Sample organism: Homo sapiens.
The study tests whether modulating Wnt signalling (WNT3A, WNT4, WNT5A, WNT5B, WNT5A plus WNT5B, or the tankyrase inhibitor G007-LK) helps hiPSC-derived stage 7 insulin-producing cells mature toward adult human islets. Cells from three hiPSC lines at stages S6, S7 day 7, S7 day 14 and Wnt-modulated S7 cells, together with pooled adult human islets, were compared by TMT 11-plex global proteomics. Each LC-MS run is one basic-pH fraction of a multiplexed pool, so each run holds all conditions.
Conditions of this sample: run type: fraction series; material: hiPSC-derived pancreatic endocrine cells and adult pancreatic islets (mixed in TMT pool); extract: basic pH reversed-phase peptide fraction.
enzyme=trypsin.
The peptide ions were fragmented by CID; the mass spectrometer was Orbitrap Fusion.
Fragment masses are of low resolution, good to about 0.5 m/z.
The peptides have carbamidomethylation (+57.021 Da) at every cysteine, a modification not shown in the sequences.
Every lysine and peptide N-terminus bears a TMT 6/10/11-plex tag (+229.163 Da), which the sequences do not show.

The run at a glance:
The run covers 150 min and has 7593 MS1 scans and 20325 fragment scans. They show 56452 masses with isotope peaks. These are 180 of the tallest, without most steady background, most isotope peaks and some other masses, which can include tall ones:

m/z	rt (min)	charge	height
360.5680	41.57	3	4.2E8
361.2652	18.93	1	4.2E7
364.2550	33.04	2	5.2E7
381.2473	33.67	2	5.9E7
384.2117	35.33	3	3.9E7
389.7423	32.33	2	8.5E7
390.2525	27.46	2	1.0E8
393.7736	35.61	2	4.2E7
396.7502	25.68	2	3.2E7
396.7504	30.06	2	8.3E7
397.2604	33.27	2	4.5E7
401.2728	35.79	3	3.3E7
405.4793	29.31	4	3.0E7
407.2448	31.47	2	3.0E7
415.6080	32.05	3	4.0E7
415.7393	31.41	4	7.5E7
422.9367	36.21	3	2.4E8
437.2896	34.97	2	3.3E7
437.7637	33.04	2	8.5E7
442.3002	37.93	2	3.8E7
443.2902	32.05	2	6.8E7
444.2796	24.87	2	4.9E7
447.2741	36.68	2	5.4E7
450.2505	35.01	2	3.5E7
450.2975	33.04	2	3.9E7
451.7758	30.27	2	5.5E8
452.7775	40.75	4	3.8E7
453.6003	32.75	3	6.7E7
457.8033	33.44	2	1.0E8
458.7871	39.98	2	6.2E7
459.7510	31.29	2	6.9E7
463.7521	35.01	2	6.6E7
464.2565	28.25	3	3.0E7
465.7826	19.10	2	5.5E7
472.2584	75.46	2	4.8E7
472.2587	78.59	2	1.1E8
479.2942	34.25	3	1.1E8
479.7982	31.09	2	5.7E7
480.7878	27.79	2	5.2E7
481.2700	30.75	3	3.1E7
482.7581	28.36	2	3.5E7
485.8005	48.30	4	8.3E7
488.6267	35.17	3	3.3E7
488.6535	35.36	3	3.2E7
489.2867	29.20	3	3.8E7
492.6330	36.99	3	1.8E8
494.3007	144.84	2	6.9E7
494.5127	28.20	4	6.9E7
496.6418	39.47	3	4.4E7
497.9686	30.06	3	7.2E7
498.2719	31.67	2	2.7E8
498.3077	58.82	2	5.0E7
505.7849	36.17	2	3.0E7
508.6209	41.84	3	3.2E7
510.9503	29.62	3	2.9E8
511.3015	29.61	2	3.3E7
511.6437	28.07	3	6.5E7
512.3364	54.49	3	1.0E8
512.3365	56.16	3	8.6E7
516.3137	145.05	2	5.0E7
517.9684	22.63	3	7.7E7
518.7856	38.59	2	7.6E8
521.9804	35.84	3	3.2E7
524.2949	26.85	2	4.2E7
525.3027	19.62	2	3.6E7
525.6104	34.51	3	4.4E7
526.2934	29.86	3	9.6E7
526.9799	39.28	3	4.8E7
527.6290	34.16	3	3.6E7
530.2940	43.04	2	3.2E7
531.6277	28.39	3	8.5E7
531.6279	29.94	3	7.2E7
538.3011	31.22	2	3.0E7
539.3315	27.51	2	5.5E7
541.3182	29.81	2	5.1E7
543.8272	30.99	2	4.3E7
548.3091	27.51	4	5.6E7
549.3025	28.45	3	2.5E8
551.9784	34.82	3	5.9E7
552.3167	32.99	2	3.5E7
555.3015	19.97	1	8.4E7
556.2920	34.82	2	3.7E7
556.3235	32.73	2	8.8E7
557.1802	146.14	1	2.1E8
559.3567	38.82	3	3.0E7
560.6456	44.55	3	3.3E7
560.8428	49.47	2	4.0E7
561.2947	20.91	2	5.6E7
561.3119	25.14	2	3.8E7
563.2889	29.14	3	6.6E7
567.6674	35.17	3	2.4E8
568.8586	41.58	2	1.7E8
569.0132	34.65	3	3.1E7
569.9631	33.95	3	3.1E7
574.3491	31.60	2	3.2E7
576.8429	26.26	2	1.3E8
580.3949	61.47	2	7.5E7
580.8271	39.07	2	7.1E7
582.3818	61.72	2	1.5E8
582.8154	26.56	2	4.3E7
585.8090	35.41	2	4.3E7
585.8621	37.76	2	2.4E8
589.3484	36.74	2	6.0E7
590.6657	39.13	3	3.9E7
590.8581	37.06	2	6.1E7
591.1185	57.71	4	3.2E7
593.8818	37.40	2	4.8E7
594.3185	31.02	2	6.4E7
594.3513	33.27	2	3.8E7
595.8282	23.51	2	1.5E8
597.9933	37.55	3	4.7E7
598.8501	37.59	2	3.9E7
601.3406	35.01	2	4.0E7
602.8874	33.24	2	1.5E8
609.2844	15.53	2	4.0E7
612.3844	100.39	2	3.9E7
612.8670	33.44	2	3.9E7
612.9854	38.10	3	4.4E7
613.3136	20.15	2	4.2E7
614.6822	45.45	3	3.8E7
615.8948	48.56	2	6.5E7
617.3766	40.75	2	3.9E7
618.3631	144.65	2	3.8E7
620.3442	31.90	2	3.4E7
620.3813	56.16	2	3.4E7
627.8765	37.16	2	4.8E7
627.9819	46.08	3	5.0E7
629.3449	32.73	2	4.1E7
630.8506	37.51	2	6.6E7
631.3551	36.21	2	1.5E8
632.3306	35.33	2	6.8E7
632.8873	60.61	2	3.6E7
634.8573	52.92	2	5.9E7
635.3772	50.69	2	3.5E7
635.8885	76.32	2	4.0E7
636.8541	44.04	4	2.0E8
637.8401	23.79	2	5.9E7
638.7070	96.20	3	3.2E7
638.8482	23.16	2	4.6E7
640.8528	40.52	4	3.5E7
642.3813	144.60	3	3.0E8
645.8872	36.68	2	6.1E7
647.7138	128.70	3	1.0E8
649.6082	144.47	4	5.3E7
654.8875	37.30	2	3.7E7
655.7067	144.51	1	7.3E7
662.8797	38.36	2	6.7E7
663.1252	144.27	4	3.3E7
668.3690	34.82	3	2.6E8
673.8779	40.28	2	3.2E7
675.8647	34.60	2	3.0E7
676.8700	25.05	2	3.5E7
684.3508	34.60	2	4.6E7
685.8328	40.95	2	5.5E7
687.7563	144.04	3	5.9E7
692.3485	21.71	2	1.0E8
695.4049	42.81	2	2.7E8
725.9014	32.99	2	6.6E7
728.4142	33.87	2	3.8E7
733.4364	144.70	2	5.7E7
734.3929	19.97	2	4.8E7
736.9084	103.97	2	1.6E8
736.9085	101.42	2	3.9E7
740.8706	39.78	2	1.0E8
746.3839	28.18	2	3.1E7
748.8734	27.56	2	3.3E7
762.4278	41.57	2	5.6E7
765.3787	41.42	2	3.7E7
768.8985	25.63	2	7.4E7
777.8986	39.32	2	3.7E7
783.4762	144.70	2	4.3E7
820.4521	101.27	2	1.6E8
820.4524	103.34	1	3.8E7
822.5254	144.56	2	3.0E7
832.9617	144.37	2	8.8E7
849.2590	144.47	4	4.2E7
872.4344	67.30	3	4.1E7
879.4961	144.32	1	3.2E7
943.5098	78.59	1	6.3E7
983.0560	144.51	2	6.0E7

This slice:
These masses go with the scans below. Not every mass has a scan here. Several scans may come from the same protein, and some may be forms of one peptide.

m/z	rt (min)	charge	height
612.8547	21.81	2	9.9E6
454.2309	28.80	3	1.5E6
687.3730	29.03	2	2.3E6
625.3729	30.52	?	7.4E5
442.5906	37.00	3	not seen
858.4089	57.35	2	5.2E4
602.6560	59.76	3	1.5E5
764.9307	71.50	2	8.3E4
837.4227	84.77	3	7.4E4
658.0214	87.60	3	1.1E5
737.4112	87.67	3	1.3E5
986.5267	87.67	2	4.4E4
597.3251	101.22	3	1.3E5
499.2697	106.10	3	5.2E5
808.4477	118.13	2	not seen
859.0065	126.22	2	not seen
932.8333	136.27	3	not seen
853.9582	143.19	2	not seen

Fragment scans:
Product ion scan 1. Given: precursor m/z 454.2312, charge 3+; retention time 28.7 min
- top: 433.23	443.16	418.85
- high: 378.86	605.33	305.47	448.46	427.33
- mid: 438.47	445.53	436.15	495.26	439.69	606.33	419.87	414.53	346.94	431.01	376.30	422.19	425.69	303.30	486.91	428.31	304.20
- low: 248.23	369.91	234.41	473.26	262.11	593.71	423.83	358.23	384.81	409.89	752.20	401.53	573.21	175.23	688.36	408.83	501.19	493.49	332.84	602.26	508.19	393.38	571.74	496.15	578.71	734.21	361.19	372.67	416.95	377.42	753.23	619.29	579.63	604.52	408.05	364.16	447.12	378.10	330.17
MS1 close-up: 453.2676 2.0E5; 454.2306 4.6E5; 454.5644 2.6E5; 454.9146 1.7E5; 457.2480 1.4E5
Proposed peptide: QHNM(+15.99)PFWR, 0.99
Fragment assignments: y1 = 175.23; y2 = 361.19; y3 = 508.19; y4 = 605.33; y4²⁺ = 303.30; b1 = 358.23; b2 = 495.26; b3²⁺ = 305.47; b4²⁺ = 378.86; b5²⁺ = 427.33; prec-H2O³⁺ = 448.46; b2 13C = 496.15; y4 13C = 606.33

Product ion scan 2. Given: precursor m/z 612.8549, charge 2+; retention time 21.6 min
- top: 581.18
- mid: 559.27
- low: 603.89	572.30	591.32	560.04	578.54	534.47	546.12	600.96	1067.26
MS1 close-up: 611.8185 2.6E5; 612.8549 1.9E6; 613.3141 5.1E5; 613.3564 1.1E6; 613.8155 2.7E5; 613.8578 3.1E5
Proposed peptide: GGSM(+15.99)LGTK, 0.90
Fragment assignments: y3 = 534.47; prec-H2O²⁺ = 603.89

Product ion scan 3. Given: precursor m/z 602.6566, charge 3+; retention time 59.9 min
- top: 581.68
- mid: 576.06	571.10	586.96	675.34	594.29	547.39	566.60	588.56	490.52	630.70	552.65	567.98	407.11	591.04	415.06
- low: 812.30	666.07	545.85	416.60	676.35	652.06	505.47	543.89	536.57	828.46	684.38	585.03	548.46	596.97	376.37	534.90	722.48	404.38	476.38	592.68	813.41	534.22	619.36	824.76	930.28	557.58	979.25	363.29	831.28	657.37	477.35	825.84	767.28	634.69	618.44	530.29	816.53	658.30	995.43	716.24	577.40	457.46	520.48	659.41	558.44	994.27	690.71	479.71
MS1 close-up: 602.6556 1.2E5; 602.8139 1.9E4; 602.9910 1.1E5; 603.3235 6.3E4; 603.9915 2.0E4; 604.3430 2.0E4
Proposed peptide: NLLNM(+15.99)YHQALSTR, 0.99
Fragment assignments: y3 = 363.29; y4 = 476.38; y5 = 547.39; y7 = 812.30; b4 = 684.38; y6 or y11²⁺ = 675.34; y5 13C = 548.46

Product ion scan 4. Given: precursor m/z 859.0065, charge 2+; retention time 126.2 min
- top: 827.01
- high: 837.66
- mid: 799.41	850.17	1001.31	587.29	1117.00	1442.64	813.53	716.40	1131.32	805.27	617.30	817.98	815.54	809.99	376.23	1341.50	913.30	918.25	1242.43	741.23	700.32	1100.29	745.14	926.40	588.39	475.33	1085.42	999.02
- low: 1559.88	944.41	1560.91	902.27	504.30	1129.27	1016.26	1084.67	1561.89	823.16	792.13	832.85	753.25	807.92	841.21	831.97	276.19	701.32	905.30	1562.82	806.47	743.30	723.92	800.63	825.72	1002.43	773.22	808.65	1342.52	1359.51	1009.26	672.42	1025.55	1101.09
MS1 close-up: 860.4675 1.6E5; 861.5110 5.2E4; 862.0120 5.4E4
Proposed peptide: NCLVGENLLVK, 0.99
Fragment assignments: y1 = 376.23; y2 = 475.33; y5 = 815.54; y6 = 944.41; y7 = 1001.31; b2 = 504.30; b3 = 617.30; b4 = 716.40; b5 = 773.22; b6 = 902.27; b7 = 1016.26; b8 = 1129.27; b9 = 1242.43; b10 = 1341.50; y6-H2O = 926.40; prec-H2O²⁺ = 850.17; y7 13C = 1002.43; b10 13C = 1342.52

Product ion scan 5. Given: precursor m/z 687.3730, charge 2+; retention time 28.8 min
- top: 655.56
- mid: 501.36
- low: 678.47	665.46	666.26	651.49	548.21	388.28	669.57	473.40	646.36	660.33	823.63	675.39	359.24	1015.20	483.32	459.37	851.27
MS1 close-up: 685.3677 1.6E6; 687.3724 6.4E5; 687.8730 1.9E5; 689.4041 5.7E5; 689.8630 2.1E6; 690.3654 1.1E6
Proposed peptide: EYETVM(+15.99)K, 0.90
Fragment assignments: b3 = 651.49; prec-H2O²⁺ = 678.47

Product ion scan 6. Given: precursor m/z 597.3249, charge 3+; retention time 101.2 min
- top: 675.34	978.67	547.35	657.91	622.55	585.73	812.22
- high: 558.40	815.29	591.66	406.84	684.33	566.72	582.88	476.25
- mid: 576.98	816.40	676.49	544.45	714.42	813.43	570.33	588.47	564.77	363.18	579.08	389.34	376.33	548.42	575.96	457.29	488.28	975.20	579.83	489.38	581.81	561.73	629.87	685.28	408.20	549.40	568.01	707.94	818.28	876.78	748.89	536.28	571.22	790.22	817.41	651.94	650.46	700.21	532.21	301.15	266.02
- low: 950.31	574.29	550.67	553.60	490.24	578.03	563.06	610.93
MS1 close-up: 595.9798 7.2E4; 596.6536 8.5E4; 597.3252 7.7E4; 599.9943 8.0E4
Against scan 3, the neutral mass is about 16.00 Da lighter. Recurring here: scan 3's b4, y3, y4, y5 and y7.
Proposed peptide: NLLNMYHQALSTR, 0.99
Fragment assignments: y3 = 363.18; y4 = 476.25; y5 = 547.35; y6 = 675.34; y7 = 812.22; y7²⁺ = 406.84; y8²⁺ = 488.28; y10²⁺ = 610.93; b2 = 457.29; b3 = 570.33; b4 = 684.33; b5 = 815.29; b6 = 978.67; b7²⁺ = 558.40; b8²⁺ = 622.55; b9²⁺ = 657.91; b10²⁺ = 714.42; b11-H2O²⁺ = 748.89; prec-H2O³⁺ = 591.66; y5 13C = 548.42; b3 13C = 571.22; y6 13C = 676.49; b4 13C = 685.28; b5 13C = 816.40

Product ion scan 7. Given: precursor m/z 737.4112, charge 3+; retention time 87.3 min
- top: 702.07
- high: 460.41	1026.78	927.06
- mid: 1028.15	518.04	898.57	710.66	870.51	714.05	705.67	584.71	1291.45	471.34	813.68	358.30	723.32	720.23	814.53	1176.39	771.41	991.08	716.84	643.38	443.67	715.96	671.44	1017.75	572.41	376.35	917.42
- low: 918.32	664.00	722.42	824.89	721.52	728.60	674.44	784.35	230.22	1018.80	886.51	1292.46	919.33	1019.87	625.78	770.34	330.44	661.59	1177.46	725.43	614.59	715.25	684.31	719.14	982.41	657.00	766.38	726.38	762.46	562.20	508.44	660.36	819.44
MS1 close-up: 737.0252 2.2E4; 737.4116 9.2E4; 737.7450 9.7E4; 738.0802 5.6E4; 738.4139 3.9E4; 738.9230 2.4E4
Proposed peptide: QILSLNYDDSTAAGRK, 0.99
Fragment assignments: y1 = 376.35; y4 = 660.36; y7²⁺ = 460.41; y8²⁺ = 518.04; y10²⁺ = 657.00; y11²⁺ = 714.05; y14²⁺ = 870.51; y15²⁺ = 927.06; b2 = 471.34; b3 = 584.71; b4 = 671.44; b6 = 898.57; y3-NH3 = 572.41; y11-NH3²⁺ = 705.67

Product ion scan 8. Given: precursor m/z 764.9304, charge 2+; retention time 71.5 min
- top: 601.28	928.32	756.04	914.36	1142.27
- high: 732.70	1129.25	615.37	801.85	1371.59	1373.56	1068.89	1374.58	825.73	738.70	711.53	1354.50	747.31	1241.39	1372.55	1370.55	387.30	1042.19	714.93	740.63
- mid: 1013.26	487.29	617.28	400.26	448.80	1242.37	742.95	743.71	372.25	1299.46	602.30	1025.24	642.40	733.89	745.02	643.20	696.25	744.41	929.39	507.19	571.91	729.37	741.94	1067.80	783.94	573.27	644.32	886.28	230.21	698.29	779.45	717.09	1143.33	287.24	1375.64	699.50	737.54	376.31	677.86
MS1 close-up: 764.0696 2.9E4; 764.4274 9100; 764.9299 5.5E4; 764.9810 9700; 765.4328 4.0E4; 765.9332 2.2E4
Proposed peptide: GLSNPSEVEVLR, 0.99
Fragment assignments: y3 = 387.30; y5 = 615.37; y6 = 744.41; y8 = 928.32; y9 = 1042.19; y10 = 1129.25; b1 = 287.24; b2 = 400.26; b3 = 487.29; b4 = 601.28; b5 = 698.29; b7 = 914.36; b8 = 1013.26; b9 = 1142.27; b10 = 1241.39; b11 = 1354.50; y9-NH3 = 1025.24; a4 = 573.27; prec-H2O²⁺ = 756.04; b4 13C = 602.30; y8 13C = 929.39; b9 13C = 1143.33

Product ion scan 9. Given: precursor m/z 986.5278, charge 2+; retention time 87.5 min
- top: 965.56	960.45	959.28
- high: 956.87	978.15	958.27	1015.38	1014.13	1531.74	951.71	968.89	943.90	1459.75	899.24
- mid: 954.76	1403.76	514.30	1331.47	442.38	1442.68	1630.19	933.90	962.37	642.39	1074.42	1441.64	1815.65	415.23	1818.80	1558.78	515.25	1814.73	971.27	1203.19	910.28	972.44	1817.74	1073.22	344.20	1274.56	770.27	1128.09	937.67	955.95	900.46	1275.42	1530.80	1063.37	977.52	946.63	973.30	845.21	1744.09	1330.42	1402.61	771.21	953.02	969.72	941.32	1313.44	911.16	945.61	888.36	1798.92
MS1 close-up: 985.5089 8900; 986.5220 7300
Proposed peptide: NAVQQEDLFQQPGLR, 0.99
Fragment assignments: y4 = 442.38; y7 = 845.21; y8 = 958.27; y9 = 1073.22; y11 = 1330.42; b1 = 344.20; b2 = 415.23; b3 = 514.30; b4 = 642.39; b5 = 770.27; b6 = 899.24; b7 = 1014.13; b9 = 1274.56; b10 = 1402.61; b11 = 1530.80; y8-NH3 = 941.32; y12-NH3 = 1441.64; prec-H2O²⁺ = 977.52; b9 13C = 1275.42; y12-NH3 13C = 1442.68

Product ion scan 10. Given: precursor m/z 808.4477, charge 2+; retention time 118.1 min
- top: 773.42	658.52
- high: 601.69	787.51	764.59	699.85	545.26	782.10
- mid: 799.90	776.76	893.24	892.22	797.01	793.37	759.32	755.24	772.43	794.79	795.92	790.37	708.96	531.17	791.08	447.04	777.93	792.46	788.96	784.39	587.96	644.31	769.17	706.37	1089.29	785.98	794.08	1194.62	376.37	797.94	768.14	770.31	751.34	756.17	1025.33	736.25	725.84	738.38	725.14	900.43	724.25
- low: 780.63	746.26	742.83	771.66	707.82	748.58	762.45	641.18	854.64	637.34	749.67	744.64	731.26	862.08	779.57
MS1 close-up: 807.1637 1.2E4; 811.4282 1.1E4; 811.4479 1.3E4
Proposed peptide: no reliable match

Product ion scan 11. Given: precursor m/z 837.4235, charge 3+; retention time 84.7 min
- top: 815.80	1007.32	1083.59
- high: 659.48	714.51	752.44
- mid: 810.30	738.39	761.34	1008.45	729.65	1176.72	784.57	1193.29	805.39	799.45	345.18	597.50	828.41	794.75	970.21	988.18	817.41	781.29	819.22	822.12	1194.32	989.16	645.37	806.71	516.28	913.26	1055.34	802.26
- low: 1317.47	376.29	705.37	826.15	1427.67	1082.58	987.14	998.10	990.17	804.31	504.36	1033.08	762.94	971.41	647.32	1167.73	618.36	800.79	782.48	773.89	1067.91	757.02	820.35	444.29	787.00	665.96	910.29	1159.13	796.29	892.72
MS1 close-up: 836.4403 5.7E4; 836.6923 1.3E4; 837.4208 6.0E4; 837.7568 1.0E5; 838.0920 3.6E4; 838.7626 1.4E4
Proposed peptide: N(+0.98)GNPNGEGLPHWPEYNQK, 0.85; else NGN(+0.98)PNGEGLPHWPEYNQK, 0.10
Fragment assignments, taking the likeliest candidate: y1 = 376.29; y3 = 618.36; y4 = 781.29; y5 = 910.29; y6 = 1007.32; y7 = 1193.29; y7²⁺ = 597.50; y9 = 1427.67; y9²⁺ = 714.51; y11²⁺ = 799.45; y15²⁺ = 998.10; y17²⁺ = 1083.59; b1 = 345.18; b3 = 516.28; b7 = 913.26; b8 = 970.21; b11 = 1317.47; b11²⁺ = 659.48; b12²⁺ = 752.44; b13²⁺ = 800.79; b17²⁺ = 1067.91; y4 13C = 782.48; y6 13C = 1008.45; y7 13C = 1194.32

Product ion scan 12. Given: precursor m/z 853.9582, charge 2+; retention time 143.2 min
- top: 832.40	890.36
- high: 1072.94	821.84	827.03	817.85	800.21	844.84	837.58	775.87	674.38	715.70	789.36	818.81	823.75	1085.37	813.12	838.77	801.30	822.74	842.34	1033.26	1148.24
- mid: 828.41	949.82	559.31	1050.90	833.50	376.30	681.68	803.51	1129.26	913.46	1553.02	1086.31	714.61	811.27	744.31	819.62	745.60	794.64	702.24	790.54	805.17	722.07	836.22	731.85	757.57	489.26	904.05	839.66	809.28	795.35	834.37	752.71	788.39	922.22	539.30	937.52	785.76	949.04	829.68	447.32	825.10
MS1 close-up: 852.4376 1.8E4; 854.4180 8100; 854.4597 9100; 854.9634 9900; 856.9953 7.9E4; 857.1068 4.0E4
Proposed peptide: TLDDMISYYK, 0.90
Fragment assignments: y1 = 376.30; y2 = 539.30; y3 = 702.24; y4 = 789.36; y6 = 1033.26; y7 = 1148.24; b3 = 559.31; b4 = 674.38; b5 = 805.17; prec-H2O²⁺ = 844.84; y4 13C = 790.54

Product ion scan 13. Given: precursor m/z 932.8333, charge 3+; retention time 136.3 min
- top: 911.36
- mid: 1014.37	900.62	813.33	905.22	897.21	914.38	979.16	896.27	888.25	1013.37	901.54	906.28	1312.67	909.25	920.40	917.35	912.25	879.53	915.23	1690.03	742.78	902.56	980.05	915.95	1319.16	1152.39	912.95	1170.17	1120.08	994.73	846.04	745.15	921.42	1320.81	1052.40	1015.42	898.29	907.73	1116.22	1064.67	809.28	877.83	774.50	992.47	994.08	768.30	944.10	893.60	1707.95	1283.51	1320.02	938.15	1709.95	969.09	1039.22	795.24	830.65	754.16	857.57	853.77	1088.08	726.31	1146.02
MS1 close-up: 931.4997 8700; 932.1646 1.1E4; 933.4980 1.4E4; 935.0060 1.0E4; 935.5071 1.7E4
Proposed peptide: AASPLGSPELCPSALHGLSQAM(+15.99)K, 0.99
Fragment assignments: y12²⁺ = 742.78; y14²⁺ = 879.53; y15²⁺ = 944.10; y16²⁺ = 992.47; y18²⁺ = 1064.67; b6 = 726.31; b7 = 813.33; b10 = 1152.39; b11 = 1312.67; b16²⁺ = 909.25; b17²⁺ = 938.15; y10-NH3 = 1283.51; b16-H2O²⁺ = 900.62

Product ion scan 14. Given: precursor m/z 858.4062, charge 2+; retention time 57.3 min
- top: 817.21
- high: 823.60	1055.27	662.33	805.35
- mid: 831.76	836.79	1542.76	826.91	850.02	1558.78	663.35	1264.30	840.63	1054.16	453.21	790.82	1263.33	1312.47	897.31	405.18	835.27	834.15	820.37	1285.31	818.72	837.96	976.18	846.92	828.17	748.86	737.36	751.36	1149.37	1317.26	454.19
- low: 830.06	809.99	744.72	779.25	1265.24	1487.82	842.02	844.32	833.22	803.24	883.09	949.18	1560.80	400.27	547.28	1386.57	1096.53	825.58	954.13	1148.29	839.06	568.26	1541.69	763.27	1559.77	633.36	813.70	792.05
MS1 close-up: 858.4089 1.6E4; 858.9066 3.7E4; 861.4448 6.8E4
Proposed peptide: GLFDTAGQEDYDR, 0.85
Fragment assignments: y3 = 453.21; y9 = 1054.16; b3 = 547.28; b4 = 662.33; b5 = 763.27; b6 = 834.15; b9 = 1148.29; b10 = 1263.33; prec-NH3²⁺ = 850.02; y3 13C = 454.19; b4 13C = 663.35

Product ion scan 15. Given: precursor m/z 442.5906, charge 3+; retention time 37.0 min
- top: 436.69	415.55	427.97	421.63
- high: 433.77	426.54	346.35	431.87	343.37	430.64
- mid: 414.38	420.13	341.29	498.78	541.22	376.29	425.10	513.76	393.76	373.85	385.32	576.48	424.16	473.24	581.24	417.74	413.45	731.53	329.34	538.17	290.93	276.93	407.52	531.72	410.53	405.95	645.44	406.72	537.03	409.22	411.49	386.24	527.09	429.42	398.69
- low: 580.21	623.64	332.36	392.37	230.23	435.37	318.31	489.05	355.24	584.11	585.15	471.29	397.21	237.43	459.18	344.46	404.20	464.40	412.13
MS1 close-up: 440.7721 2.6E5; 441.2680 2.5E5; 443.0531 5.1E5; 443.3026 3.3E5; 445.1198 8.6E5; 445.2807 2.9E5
Proposed peptide: VGGHTM(+15.99)LPIR, 0.90
Fragment assignments: y3 = 385.32; y5 = 645.44; y6²⁺ = 373.85; b1 = 329.34; b4 = 580.21; b5²⁺ = 341.29; b9²⁺ = 576.48; prec-H2O³⁺ = 436.69

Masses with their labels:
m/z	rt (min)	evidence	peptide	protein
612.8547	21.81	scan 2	GGSM(+15.99)LGTK	PFKL
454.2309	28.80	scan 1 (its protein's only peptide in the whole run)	QHNM(+15.99)PFWR	EYA3 (or a close relative) (rests on one peptide)
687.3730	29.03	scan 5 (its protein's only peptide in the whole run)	EYETVM(+15.99)K	CSTF3 (rests on one peptide)
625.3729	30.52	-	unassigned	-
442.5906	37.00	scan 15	VGGHTM(+15.99)LPIR	NTRK2 (or a close relative)
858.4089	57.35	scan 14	GLFDTAGQEDYDR	CDC42
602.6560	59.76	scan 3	NLLNM(+15.99)YHQALSTR	EXOC3
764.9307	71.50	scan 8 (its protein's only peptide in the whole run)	GLSNPSEVEVLR	RXRB (rests on one peptide)
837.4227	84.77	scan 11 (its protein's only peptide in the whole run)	N(+0.98)GNPNGEGLPHWPEYNQK (site uncertain)	CES1 (rests on one peptide)
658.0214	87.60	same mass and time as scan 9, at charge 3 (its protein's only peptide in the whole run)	NAVQQEDLFQQPGLR	INPP5B (rests on one peptide)
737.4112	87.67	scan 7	QILSLNYDDSTAAGRK	WASHC5
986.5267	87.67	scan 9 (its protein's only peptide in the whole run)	NAVQQEDLFQQPGLR	INPP5B (rests on one peptide)
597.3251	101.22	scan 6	NLLNMYHQALSTR	EXOC3
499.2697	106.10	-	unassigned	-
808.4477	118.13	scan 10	unassigned	-
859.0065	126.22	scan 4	NCLVGENLLVK	NTRK2
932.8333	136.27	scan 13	AASPLGSPELCPSALHGLSQAM(+15.99)K	FOCAD
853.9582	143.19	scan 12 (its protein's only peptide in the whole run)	TLDDMISYYK	CCDC174 (rests on one peptide)

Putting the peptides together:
- Scans 4 and 15: 2 peptides of BDNF/NT-3 growth factors receptor (NTRK2, Q16620). These scans cover residues 681-691 and 709-718 of its 822 residues. 1 of the peptides could also come from a close relative.